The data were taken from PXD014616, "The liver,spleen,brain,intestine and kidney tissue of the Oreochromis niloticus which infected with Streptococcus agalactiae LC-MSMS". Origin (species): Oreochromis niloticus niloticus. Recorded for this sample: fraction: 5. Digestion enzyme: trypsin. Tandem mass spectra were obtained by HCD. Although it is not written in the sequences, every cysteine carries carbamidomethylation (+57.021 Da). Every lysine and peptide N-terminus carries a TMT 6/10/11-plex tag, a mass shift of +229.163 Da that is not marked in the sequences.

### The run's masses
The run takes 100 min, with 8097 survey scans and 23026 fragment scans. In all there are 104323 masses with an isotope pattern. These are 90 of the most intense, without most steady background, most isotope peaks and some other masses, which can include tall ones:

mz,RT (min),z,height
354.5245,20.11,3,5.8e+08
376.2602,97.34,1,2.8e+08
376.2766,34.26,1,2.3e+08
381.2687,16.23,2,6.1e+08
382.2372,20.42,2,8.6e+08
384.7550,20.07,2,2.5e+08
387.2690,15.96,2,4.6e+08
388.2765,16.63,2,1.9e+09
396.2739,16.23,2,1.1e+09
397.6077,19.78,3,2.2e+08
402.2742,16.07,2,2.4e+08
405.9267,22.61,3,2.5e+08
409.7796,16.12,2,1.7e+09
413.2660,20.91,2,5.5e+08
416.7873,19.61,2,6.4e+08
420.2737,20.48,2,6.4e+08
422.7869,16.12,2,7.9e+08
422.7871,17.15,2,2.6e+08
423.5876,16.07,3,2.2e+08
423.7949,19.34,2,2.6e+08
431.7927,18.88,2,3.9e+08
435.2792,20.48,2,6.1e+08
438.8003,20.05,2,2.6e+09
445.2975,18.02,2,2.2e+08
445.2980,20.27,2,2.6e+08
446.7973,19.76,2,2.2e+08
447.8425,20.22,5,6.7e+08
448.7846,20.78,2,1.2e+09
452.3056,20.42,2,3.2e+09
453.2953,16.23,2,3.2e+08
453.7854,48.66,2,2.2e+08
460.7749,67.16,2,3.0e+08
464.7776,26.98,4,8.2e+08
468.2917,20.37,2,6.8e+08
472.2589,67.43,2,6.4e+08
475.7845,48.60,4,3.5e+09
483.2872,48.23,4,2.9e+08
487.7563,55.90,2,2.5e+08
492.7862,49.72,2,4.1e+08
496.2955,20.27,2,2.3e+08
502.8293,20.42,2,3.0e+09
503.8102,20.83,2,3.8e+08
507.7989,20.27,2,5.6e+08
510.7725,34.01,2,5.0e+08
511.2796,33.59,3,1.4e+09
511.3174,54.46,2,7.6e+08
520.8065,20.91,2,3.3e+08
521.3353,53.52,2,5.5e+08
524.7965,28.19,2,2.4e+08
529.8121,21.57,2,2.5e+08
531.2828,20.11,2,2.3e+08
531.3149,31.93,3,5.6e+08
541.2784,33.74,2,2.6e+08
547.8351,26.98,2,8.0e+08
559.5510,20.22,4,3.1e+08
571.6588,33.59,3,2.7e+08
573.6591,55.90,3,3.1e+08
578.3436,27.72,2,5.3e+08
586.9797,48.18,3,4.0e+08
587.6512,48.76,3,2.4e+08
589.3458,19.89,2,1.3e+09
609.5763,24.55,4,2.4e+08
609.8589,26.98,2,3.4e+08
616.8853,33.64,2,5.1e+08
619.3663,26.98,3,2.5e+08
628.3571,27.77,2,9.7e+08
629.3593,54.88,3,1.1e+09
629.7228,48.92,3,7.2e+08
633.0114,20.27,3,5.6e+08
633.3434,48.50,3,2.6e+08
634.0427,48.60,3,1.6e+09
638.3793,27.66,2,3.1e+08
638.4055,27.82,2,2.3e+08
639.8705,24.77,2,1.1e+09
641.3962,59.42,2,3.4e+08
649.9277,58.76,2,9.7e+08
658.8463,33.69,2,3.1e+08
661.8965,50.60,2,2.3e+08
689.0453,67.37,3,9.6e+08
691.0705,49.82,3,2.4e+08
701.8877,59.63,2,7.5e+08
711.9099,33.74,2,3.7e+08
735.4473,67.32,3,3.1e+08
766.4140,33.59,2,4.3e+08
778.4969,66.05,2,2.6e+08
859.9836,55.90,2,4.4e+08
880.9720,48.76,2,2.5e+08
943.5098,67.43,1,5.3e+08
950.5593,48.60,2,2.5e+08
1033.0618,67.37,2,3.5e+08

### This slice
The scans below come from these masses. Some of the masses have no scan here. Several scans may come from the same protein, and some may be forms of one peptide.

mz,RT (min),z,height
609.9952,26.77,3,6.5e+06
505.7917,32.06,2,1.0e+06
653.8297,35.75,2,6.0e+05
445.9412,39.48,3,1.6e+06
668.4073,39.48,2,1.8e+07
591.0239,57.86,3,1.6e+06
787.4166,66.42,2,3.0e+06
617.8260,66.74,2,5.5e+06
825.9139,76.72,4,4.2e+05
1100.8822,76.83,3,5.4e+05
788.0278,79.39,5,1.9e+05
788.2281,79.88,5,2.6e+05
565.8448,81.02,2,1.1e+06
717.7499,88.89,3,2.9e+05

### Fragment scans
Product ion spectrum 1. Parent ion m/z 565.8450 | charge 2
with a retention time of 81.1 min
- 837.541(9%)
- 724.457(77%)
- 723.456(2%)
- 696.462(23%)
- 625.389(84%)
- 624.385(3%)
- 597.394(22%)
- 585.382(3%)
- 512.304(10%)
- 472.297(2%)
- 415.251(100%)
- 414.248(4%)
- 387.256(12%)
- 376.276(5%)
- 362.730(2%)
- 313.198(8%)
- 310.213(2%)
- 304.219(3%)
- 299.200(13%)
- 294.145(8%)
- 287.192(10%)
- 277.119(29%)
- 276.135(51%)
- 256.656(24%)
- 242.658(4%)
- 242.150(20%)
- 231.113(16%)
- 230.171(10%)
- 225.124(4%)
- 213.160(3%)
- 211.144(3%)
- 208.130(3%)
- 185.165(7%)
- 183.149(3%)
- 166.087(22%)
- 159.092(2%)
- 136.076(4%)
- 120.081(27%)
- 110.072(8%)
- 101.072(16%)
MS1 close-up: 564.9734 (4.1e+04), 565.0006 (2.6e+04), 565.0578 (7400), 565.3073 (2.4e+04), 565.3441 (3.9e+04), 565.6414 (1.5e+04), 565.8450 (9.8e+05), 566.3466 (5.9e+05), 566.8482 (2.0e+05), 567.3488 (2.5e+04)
Candidate: GQPLVIQF
Probability correct: 0.99
Next best: -
Protein: Calreticulin (CALR, I3J0U7)
Interpreted peaks:
  101.072 imm. Q
  120.081 imm. F
  166.087 y1
  183.149 internal PL-CO
  185.165 internal LV-CO
  211.144 internal PL
  213.160 internal LV
  230.171 intact tag
  242.150 internal IQ
  276.135 y2-H2O
  277.119 y2-NH3
  287.192 b1
  294.145 y2
  310.213 internal PLV
  387.256 a2
  415.251 b2
  512.304 b3
  597.394 a4
  625.389 b4
  696.462 a5
  724.457 b5
  837.541 b6

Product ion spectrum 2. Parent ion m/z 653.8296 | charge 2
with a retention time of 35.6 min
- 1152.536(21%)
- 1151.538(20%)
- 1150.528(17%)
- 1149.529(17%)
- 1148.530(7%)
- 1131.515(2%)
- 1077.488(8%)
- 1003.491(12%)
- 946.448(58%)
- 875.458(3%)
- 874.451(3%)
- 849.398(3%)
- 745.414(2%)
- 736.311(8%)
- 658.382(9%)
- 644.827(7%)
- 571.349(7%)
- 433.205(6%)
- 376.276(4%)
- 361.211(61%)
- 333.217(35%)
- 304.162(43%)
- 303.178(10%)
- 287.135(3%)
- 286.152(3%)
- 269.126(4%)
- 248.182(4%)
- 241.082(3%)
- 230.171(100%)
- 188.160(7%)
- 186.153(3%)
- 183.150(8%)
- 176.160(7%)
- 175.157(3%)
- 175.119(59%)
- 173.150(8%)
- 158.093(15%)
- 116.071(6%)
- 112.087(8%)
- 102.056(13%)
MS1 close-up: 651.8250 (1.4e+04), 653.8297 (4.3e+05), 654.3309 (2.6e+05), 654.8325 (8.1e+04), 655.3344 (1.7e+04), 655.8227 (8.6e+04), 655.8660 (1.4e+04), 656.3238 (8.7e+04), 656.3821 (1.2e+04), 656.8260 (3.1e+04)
Candidate: MPLSSEEER
Probability correct: 0.99
Next best: -
Protein: Ubiquitin-like modifier-activating enzyme 6 (UBA6, A0A669CNE9)
Interpreted peaks:
  102.056 imm. E
  112.087 imm. R-NH3
  158.093 y1-NH3
  175.119 y1
  230.171 intact tag
  286.152 y2-H2O
  287.135 y2-NH3
  304.162 y2
  333.217 a1
  361.211 b1
  433.205 y3
  571.349 b3
  644.827 precursor-H2O++
  658.382 b4
  736.311 y6
  745.414 b5
  849.398 y7
  874.451 b6
  875.458 b6 M+1
  946.448 y8
  1003.491 b7

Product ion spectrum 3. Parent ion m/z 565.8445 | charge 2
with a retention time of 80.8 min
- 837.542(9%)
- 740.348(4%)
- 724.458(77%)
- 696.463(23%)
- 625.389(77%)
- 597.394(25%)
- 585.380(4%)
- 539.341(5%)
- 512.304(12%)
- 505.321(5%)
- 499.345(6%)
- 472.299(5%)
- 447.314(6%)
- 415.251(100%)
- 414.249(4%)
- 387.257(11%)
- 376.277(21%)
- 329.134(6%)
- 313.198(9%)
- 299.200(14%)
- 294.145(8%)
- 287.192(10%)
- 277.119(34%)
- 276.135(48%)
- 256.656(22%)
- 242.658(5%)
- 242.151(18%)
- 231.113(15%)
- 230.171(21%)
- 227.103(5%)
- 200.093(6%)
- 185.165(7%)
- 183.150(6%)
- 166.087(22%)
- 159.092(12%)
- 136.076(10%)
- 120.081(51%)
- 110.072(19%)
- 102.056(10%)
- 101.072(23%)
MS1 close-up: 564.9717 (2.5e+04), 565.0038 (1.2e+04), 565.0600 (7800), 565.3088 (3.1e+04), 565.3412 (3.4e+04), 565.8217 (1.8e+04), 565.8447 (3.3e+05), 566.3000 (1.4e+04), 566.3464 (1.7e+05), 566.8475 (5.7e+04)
The same precursor as scan 1 and at about the same time. The peaks in common include that scan's b1, b2, b3, b4, b5, b6, y1 and y2.
Candidate: GQPLVIQF
Probability correct: 0.99
Next best: -
Protein: Calreticulin (CALR, I3J0U7)
Interpreted peaks:
  101.072 imm. Q
  120.081 imm. F
  166.087 y1
  230.171 intact tag
  242.151 internal IQ
  276.135 y2-H2O
  277.119 y2-NH3
  287.192 b1
  294.145 y2
  387.257 a2
  415.251 b2
  512.304 b3
  597.394 a4
  625.389 b4
  696.463 a5
  724.458 b5
  837.542 b6

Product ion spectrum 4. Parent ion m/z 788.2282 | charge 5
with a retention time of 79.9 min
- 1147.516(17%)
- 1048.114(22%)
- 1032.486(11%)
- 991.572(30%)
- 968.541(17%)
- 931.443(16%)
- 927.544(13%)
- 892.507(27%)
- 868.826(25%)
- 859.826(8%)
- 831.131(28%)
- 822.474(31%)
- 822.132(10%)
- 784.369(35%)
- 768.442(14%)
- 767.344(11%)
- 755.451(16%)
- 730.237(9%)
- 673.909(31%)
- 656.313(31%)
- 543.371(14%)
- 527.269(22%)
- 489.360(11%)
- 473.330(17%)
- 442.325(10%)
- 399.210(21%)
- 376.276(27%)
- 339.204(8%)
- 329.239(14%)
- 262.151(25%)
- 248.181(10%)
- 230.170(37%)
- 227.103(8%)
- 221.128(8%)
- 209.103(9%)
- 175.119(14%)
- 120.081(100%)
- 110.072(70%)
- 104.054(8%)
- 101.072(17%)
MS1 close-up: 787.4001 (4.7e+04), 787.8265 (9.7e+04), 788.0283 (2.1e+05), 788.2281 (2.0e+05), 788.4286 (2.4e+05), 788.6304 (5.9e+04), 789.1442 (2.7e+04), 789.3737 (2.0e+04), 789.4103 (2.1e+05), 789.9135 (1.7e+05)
Candidate: VLTPDFSKPEAPLQIHAGMLALDTFQEQHSR with an M+2 precursor
Probability correct: 0.99
Next best: -
Protein: Ubiquitin-like modifier-activating enzyme 6 (UBA6, A0A669CNE9)
Interpreted peaks:
  101.072 imm. Q
  104.054 imm. M
  110.072 imm. H
  120.081 imm. F
  175.119 y1
  209.103 internal HA
  227.103 internal PE
  230.170 intact tag
  262.151 y2
  329.239 b1
  339.204 internal PLQ
  399.210 y3
  442.325 b2
  527.269 y4
  543.371 b3
  656.313 y5
  673.909 b8++
  755.451 b5
  767.344 y6-NH3
  768.442 b17+++
  784.369 y6
  822.474 b11++
  831.131 b19+++
  868.826 b20+++
  892.507 b21+++
  927.544 b13++
  931.443 y7
  968.541 b23+++
  991.572 b14++
  1032.486 y8
  1048.114 b15++
  1147.516 y9

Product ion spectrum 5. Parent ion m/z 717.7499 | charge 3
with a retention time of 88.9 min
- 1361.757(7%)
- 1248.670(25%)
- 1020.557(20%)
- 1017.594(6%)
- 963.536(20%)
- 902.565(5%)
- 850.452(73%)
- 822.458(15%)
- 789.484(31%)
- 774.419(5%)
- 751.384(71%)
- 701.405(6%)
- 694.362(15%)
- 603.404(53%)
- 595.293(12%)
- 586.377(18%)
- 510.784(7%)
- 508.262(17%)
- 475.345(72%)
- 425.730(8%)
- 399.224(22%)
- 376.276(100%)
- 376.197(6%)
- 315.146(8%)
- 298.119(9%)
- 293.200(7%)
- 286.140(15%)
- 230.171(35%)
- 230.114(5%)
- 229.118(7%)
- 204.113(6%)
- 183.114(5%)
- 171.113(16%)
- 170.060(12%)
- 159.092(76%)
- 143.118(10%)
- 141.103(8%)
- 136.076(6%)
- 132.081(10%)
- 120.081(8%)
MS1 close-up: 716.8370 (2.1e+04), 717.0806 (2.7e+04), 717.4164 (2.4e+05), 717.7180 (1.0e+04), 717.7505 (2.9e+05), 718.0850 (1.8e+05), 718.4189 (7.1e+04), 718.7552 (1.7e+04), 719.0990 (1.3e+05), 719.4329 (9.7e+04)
Candidate: YDSVGVIGLDLWQVK with an M+1 precursor
Probability correct: 0.99
Next best: -
Protein: Calreticulin (CALR, I3J0U7)
Interpreted peaks:
  136.076 imm. Y
  143.118 internal IG-CO
  159.092 imm. W
  171.113 internal IG
  229.118 internal LD
  230.171 intact tag
  286.140 internal GLD
  315.146 internal WQ
  376.276 y1
  399.224 internal IGLD
  475.345 y2
  508.262 b2
  586.377 y3-NH3
  595.293 b3
  603.404 y3
  694.362 b4
  751.384 b5
  789.484 y4
  822.458 a6
  850.452 b6
  902.565 y5
  963.536 b7
  1017.594 y6
  1020.557 b8
  1248.670 b10
  1361.757 b11

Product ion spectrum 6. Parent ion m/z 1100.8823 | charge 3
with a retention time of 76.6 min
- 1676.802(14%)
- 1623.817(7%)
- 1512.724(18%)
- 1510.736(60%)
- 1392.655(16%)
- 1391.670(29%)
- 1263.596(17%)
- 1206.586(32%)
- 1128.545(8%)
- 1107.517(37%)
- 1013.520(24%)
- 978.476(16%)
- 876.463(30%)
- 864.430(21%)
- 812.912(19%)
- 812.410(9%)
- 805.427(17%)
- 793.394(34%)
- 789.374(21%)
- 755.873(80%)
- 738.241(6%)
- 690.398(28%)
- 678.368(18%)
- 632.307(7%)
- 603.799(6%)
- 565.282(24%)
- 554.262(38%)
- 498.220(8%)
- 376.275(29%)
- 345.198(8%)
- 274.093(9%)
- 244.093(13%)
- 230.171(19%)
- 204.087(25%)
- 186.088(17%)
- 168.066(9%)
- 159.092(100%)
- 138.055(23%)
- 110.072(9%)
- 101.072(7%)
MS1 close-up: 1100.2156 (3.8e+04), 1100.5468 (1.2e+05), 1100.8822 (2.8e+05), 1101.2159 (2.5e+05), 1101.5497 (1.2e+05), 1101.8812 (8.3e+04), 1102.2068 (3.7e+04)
Candidate: DGYLDANEVGQWVLPGEVDHADNEAK with an M+1 precursor
Probability correct: 0.99
Next best: -
Protein: Reticulocalbin 3, EF-hand calcium binding domain (rcn3, A0A669B1W0)
Interpreted peaks:
  101.072 imm. Q
  110.072 imm. H
  159.092 imm. W
  186.088 internal AN
  230.171 intact tag
  244.093 internal NE
  345.198 b1
  376.275 y1
  498.220 internal PGEVD
  565.282 b3
  678.368 b4
  690.398 y4
  755.873 y12++
  793.394 b5
  805.427 y5
  812.410 y13++
  812.912 y13++ M+1
  864.430 b6
  876.463 y6
  978.476 b7
  1013.520 y7
  1107.517 b8
  1128.545 y8
  1206.586 b9
  1263.596 b10
  1391.670 b11
  1510.736 y12
  1623.817 y13
  1676.802 b13

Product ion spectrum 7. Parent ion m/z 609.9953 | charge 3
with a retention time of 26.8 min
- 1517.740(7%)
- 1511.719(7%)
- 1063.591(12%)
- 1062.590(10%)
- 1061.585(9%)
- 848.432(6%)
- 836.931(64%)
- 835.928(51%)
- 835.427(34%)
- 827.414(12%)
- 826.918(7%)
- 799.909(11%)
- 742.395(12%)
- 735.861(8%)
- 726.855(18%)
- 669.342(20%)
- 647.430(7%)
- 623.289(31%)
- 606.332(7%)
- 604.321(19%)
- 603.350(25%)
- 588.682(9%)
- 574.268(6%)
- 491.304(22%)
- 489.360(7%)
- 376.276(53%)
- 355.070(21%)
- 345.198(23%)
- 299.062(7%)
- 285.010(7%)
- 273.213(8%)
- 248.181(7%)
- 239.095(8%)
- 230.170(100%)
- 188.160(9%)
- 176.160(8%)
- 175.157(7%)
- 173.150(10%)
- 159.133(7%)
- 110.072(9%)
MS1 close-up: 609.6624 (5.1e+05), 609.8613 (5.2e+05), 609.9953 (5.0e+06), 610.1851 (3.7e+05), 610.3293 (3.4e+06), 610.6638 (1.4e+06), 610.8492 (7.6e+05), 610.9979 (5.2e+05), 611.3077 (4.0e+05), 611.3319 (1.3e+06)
Candidate: DYDKNQDDK
Probability correct: 0.99
Next best: -
Protein: Reticulocalbin 3, EF-hand calcium binding domain (rcn3, A0A669B1W0)
Interpreted peaks:
  230.170 intact tag
  345.198 b1
  376.276 y1
  491.304 y2
  603.350 y6++
  604.321 precursor-NH3+++
  606.332 y3
  623.289 b3
  669.342 b7++
  726.855 b8++
  742.395 y8++
  848.432 y5

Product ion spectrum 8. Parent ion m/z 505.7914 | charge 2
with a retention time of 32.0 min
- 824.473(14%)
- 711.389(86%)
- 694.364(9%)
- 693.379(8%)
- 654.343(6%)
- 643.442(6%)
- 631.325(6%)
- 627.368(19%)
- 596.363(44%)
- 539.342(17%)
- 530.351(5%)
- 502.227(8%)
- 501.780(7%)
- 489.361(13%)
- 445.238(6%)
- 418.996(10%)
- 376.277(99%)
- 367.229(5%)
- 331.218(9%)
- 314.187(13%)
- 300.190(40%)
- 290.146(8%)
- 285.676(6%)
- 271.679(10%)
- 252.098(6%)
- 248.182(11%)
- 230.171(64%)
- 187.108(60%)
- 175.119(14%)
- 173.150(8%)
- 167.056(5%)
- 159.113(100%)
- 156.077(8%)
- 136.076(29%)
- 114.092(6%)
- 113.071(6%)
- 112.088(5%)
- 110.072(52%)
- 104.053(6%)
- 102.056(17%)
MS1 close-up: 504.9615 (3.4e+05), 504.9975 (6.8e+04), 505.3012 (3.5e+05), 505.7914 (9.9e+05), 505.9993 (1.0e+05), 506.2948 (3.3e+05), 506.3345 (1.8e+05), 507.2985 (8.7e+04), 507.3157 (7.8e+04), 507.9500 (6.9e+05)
Candidate: unidentified

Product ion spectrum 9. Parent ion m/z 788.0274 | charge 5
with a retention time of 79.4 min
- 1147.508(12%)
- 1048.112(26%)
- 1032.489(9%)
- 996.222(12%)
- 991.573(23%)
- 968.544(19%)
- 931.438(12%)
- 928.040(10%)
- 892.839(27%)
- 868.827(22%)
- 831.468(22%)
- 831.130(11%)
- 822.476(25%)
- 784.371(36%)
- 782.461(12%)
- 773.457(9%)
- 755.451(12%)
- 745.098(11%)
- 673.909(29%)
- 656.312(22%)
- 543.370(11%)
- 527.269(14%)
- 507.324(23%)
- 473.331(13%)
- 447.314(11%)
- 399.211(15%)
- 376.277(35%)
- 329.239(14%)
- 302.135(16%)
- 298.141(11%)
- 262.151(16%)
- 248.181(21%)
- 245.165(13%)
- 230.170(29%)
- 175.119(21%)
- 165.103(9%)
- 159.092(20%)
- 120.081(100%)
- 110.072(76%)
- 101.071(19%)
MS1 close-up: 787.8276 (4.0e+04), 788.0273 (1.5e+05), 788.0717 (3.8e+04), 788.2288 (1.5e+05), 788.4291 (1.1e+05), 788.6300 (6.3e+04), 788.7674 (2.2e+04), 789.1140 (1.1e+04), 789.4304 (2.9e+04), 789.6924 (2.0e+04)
Candidate: VLTPDFSKPEAPLQIHAGMLALDTFQEQHSR with an M+1 precursor
Probability correct: 0.99
Next best: -
Protein: Ubiquitin-like modifier-activating enzyme 6 (UBA6, A0A669CNE9)
Interpreted peaks:
  101.071 imm. Q
  110.072 imm. H
  120.081 imm. F
  175.119 y1
  230.170 intact tag
  262.151 y2
  298.141 internal PEA
  329.239 b1
  399.211 y3
  527.269 y4
  543.370 b3
  656.312 y5
  673.909 b8++
  755.451 b5
  784.371 y6
  822.476 b11++
  831.130 b19+++
  831.468 b19+++ M+1
  868.827 b20+++
  931.438 y7
  968.544 b23+++
  991.573 b14++
  1032.489 y8
  1048.112 b15++
  1147.508 y9

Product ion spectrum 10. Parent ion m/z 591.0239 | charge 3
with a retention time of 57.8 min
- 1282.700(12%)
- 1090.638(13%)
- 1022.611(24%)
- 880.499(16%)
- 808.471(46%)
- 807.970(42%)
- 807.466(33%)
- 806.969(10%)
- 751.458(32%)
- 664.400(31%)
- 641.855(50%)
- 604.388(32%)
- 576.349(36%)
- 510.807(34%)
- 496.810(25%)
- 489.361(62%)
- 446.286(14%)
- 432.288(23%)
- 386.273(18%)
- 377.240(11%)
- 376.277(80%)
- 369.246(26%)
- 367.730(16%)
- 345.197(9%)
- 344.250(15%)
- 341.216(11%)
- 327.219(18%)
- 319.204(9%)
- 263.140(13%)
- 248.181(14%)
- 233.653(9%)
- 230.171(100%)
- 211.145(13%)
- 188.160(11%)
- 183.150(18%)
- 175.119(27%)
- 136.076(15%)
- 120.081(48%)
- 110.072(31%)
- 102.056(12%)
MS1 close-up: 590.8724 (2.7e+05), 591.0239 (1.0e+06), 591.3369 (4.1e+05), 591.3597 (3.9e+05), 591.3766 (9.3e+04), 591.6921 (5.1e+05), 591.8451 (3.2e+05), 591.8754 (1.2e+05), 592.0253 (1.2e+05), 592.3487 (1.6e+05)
Candidate: RPPTPLEFDLK
Probability correct: 0.99
Next best: -
Protein: Ubiquitin-like modifier-activating enzyme 6 (UBA6, A0A669CNE9)
Interpreted peaks:
  102.056 imm. E
  120.081 imm. F
  183.150 internal PL-CO
  211.145 internal PL
  230.171 intact tag
  233.653 b2-NH3++
  341.216 b4++
  376.277 y1
  386.273 b1
  446.286 b6++
  489.361 y2
  510.807 b7++
  604.388 y3
  641.855 b9++
  664.400 b4-NH3
  751.458 y4
  880.499 y5
  1090.638 y7
  1282.700 b9

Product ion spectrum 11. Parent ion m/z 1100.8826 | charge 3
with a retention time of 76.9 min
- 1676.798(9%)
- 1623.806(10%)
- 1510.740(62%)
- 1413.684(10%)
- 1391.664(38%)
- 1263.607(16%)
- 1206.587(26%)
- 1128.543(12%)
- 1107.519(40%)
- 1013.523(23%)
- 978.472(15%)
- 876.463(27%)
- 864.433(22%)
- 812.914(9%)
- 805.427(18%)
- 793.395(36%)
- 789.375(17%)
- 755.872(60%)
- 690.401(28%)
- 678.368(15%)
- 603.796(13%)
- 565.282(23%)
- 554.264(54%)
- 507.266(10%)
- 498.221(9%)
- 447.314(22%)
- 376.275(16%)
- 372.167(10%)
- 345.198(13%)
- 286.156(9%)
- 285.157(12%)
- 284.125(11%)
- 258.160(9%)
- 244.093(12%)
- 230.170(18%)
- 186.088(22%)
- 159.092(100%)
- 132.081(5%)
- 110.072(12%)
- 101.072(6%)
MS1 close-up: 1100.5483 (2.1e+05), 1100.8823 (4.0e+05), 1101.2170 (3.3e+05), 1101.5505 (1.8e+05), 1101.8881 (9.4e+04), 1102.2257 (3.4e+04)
Candidate: DGYLDANEVGQWVLPGEVDHADNEAK with an M+1 precursor
Probability correct: 0.99
Next best: -
Protein: Reticulocalbin 3, EF-hand calcium binding domain (rcn3, A0A669B1W0)
Interpreted peaks:
  101.072 imm. Q
  110.072 imm. H
  159.092 imm. W
  186.088 internal AN
  230.170 intact tag
  244.093 internal NE
  258.160 internal WV-CO
  284.125 internal PGE
  285.157 internal VGQ
  286.156 internal WV
  345.198 b1
  372.167 internal GQW
  376.275 y1
  447.314 y2
  498.221 internal PGEVD
  507.266 y7++
  565.282 b3
  678.368 b4
  690.401 y4
  755.872 y12++
  793.395 b5
  805.427 y5
  864.433 b6
  876.463 y6
  978.472 b7
  1013.523 y7
  1107.519 b8
  1128.543 y8
  1206.587 b9
  1263.607 b10
  1391.664 b11
  1413.684 y11
  1510.740 y12

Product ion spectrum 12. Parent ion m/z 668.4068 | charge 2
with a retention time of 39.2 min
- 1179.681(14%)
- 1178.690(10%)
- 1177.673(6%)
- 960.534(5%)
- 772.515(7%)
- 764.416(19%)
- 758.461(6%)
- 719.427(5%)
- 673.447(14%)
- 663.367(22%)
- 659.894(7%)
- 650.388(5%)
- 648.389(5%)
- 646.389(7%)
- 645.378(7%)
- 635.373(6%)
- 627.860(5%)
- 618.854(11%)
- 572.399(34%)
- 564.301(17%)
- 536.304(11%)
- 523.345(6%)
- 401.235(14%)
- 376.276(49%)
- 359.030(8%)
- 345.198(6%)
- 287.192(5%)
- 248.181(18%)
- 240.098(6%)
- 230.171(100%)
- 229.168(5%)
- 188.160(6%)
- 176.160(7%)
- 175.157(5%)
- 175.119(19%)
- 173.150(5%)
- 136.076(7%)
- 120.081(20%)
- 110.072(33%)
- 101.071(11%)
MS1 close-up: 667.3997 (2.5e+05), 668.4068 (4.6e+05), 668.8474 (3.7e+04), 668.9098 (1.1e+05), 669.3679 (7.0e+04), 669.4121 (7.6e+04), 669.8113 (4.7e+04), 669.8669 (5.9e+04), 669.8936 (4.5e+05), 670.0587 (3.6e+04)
Candidate: GNYVTPVK
Probability correct: 0.99
Next best: -
Protein: Pro-cathepsin H (CTSH, A0A669EHD4)
Interpreted peaks:
  136.076 imm. Y
  230.171 intact tag
  287.192 b1
  376.276 y1
  401.235 b2
  536.304 a3
  564.301 b3
  572.399 y3
  635.373 a4
  659.894 precursor-NH3++
  663.367 b4
  673.447 y4
  764.416 b5
  772.515 y5
  960.534 b7

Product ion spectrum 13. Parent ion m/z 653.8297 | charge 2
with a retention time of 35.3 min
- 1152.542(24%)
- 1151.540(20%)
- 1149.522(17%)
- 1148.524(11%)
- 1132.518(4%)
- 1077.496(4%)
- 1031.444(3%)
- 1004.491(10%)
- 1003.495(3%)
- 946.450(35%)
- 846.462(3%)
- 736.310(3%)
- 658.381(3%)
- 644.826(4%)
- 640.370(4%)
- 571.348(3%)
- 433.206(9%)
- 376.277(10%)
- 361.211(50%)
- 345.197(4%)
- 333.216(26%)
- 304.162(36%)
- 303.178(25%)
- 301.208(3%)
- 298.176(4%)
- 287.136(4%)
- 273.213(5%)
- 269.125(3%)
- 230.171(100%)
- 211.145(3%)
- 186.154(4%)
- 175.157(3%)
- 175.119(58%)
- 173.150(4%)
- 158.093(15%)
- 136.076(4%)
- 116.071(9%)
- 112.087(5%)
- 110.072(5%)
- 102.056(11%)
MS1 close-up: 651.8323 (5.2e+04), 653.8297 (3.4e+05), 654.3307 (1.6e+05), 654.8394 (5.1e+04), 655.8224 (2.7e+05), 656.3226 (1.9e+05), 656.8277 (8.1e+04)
Same precursor as scan 2 and at about the same time. Recurring here: scan 2's b3, b4, b7, y1, y2, y3, y6 and y8.
Candidate: MPLSSEEER
Probability correct: 0.99
Next best: -
Protein: Ubiquitin-like modifier-activating enzyme 6 (UBA6, A0A669CNE9)
Interpreted peaks:
  102.056 imm. E
  112.087 imm. R-NH3
  158.093 y1-NH3
  175.119 y1
  211.145 internal PL
  230.171 intact tag
  287.136 y2-NH3
  298.176 internal PLS
  304.162 y2
  333.216 a1
  361.211 b1
  433.206 y3
  571.348 b3
  640.370 b4-H2O
  644.826 precursor-H2O++
  658.381 b4
  736.310 y6
  946.450 y8
  1003.495 b7

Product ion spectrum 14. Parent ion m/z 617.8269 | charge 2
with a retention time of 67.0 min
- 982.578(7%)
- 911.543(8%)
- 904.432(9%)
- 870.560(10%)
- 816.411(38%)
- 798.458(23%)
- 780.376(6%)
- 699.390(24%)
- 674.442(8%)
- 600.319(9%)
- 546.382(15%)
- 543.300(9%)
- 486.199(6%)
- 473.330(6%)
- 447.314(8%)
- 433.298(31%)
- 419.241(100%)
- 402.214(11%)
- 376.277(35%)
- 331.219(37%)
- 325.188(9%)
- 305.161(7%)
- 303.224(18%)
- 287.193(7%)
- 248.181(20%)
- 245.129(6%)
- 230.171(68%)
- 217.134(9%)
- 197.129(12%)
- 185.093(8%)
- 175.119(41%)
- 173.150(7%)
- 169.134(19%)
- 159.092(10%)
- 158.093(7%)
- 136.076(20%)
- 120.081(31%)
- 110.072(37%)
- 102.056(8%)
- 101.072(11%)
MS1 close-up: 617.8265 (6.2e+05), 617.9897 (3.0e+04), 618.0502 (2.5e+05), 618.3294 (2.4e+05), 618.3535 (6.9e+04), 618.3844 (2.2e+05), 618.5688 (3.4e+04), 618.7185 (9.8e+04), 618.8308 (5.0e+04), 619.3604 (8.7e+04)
Candidate: TPSWDPFR
Probability correct: 0.80
Next best: -
Protein: Heat shock protein beta-1 (HSPB1, I3K4I1), if the peptide is right
Interpreted peaks:
  120.081 imm. F
  158.093 y1-NH3
  159.092 imm. W
  175.119 y1
  185.093 internal PS
  217.134 internal PF-CO
  230.171 intact tag
  245.129 internal PF
  303.224 a1
  305.161 y2-NH3
  331.219 b1
  402.214 y3-NH3
  419.241 y3
  486.199 internal PSWD
  816.411 b5
  904.432 y7

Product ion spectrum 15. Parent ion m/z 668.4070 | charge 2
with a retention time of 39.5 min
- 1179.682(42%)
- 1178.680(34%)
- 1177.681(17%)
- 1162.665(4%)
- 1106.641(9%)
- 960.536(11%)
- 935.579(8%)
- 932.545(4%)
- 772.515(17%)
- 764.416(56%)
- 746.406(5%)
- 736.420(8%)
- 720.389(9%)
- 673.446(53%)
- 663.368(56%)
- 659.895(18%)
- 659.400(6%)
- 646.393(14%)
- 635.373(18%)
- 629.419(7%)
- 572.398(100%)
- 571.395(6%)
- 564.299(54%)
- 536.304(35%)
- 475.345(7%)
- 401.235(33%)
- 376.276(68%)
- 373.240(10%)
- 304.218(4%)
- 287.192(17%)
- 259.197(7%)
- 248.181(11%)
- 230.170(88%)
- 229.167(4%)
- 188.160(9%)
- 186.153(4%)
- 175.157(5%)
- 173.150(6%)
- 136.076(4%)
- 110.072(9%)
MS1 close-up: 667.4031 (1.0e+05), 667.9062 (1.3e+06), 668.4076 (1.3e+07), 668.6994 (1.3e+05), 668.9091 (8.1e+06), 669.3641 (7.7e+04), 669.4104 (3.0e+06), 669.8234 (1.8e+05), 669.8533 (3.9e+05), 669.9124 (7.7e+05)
The same precursor as scan 12 and at about the same time. The peaks in common include that scan's b3, b4, b5, b7, y1, y3, y4 and y5.
Candidate: GNYVTPVK
Probability correct: 0.99
Next best: -
Protein: Pro-cathepsin H (CTSH, A0A669EHD4)
Interpreted peaks:
  136.076 imm. Y
  230.170 intact tag
  259.197 a1
  287.192 b1
  373.240 a2
  376.276 y1
  401.235 b2
  475.345 y2
  536.304 a3
  564.299 b3
  572.398 y3
  635.373 a4
  659.400 precursor-H2O++
  659.895 precursor-NH3++
  663.368 b4
  673.446 y4
  736.420 a5
  746.406 b5-H2O
  764.416 b5
  772.515 y5
  932.545 a7
  935.579 y6
  960.536 b7

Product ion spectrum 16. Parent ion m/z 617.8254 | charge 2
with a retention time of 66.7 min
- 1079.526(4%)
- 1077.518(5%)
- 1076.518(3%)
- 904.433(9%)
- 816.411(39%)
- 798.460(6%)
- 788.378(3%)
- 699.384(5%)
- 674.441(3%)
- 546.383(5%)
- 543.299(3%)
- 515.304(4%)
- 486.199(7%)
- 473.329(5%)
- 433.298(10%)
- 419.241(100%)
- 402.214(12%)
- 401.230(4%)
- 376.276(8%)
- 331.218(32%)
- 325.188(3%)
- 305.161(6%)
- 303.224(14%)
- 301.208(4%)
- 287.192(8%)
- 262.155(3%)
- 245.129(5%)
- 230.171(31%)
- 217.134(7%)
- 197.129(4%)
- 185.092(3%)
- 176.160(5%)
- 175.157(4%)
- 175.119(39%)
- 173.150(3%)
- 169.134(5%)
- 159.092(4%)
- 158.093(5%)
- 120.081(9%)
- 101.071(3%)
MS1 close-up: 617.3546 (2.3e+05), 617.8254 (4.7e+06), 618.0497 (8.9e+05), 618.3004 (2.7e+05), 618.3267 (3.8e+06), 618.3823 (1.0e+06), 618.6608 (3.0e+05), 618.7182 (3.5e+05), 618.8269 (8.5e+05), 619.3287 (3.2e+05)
Candidate: TPSWDPFR
Probability correct: 0.95
Next best: -
Protein: Heat shock protein beta-1 (HSPB1, I3K4I1)
Interpreted peaks:
  120.081 imm. F
  158.093 y1-NH3
  159.092 imm. W
  175.119 y1
  185.092 internal PS
  217.134 internal PF-CO
  230.171 intact tag
  245.129 internal PF
  303.224 a1
  305.161 y2-NH3
  331.218 b1
  401.230 y3-H2O
  402.214 y3-NH3
  419.241 y3
  486.199 internal PSWD
  515.304 b3
  816.411 b5
  904.433 y7

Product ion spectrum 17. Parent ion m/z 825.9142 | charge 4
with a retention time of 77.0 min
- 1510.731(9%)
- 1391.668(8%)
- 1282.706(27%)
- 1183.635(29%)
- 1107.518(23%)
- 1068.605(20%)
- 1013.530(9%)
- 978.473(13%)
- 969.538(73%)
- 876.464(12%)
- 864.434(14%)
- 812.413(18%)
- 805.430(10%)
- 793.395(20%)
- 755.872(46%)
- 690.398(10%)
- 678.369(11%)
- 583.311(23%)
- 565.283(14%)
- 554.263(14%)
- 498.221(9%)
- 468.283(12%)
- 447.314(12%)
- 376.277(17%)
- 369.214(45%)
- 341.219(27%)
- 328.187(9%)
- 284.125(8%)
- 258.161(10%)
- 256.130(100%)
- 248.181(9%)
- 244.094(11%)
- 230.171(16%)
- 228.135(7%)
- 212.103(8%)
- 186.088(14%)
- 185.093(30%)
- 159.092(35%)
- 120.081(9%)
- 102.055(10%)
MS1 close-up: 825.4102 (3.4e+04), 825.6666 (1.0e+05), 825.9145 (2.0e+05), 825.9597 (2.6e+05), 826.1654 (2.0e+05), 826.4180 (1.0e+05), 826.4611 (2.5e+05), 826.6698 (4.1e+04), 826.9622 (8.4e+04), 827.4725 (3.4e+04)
Candidate: no confident match

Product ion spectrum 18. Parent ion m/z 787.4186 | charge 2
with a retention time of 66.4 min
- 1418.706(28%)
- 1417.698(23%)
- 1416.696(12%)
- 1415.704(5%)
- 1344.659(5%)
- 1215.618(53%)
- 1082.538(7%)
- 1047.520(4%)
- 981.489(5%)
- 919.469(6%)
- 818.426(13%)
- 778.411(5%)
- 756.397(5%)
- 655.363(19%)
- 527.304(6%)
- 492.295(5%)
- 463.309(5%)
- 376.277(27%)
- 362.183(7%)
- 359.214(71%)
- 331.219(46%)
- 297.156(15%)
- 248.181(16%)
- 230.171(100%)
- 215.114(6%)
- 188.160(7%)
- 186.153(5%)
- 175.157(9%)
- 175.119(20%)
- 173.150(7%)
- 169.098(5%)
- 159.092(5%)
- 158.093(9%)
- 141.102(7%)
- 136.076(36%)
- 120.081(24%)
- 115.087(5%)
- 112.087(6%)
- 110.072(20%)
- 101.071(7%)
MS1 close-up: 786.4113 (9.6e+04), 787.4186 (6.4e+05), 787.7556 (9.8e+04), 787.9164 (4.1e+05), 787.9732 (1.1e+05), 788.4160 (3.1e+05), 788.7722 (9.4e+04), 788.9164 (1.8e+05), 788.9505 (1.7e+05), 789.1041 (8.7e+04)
Candidate: EPAQYYTLFGR
Probability correct: 0.99
Next best: -
Protein: Bifunctional glutamate/proline--tRNA ligase (EPRS1, A0A669EJB2)
Interpreted peaks:
  101.071 imm. Q
  112.087 imm. R-NH3
  120.081 imm. F
  136.076 imm. Y
  141.102 internal PA-CO
  158.093 y1-NH3
  169.098 internal PA
  175.119 y1
  215.114 y2-NH3
  230.171 intact tag
  297.156 internal PAQ
  331.219 a1
  359.214 b1
  362.183 y3-NH3
  492.295 y4
  527.304 b3
  655.363 b4
  778.411 precursor-H2O++
  818.426 b5
  919.469 y7
  981.489 b6
  1047.520 y8
  1082.538 b7
  1215.618 y10

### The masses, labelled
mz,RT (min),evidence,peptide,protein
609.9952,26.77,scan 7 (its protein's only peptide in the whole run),DYDKNQDDK,rcn3 (rests on one peptide)
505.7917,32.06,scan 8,unknown,-
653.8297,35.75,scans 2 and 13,MPLSSEEER,UBA6
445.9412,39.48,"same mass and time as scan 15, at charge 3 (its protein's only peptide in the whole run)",GNYVTPVK,CTSH (rests on one peptide)
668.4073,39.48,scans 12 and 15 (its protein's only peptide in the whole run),GNYVTPVK,CTSH (rests on one peptide)
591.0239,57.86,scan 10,RPPTPLEFDLK,UBA6
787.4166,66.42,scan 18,EPAQYYTLFGR,EPRS1
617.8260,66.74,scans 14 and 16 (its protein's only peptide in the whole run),TPSWDPFR,HSPB1 (rests on one peptide)
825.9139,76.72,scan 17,unknown,-
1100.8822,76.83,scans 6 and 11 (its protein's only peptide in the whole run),DGYLDANEVGQWVLPGEVDHADNEAK with an M+1 precursor,rcn3 (rests on one peptide)
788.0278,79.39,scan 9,VLTPDFSKPEAPLQIHAGMLALDTFQEQHSR with an M+1 precursor,UBA6
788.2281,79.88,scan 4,VLTPDFSKPEAPLQIHAGMLALDTFQEQHSR with an M+2 precursor,UBA6
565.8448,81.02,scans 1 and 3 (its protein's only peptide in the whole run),GQPLVIQF,CALR (rests on one peptide)
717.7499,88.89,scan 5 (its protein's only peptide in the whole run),YDSVGVIGLDLWQVK with an M+1 precursor,CALR (rests on one peptide)

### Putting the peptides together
- Scans 1, 3 and 5: 2 peptides of Calreticulin (CALR, I3J0U7). These scans cover residues 92-99 and 312-326 of its 430 residues.
- Scans 2, 4, 9, 10 and 13: 3 peptides of Ubiquitin-like modifier-activating enzyme 6 (UBA6, A0A669CNE9). These scans cover residues 304-334, 733-743 and 809-817 of its 1049 residues.
- Scans 6, 7 and 11: 2 peptides of Reticulocalbin 3, EF-hand calcium binding domain (rcn3, A0A669B1W0). These scans cover residues 151-159 and 284-309 of its 354 residues.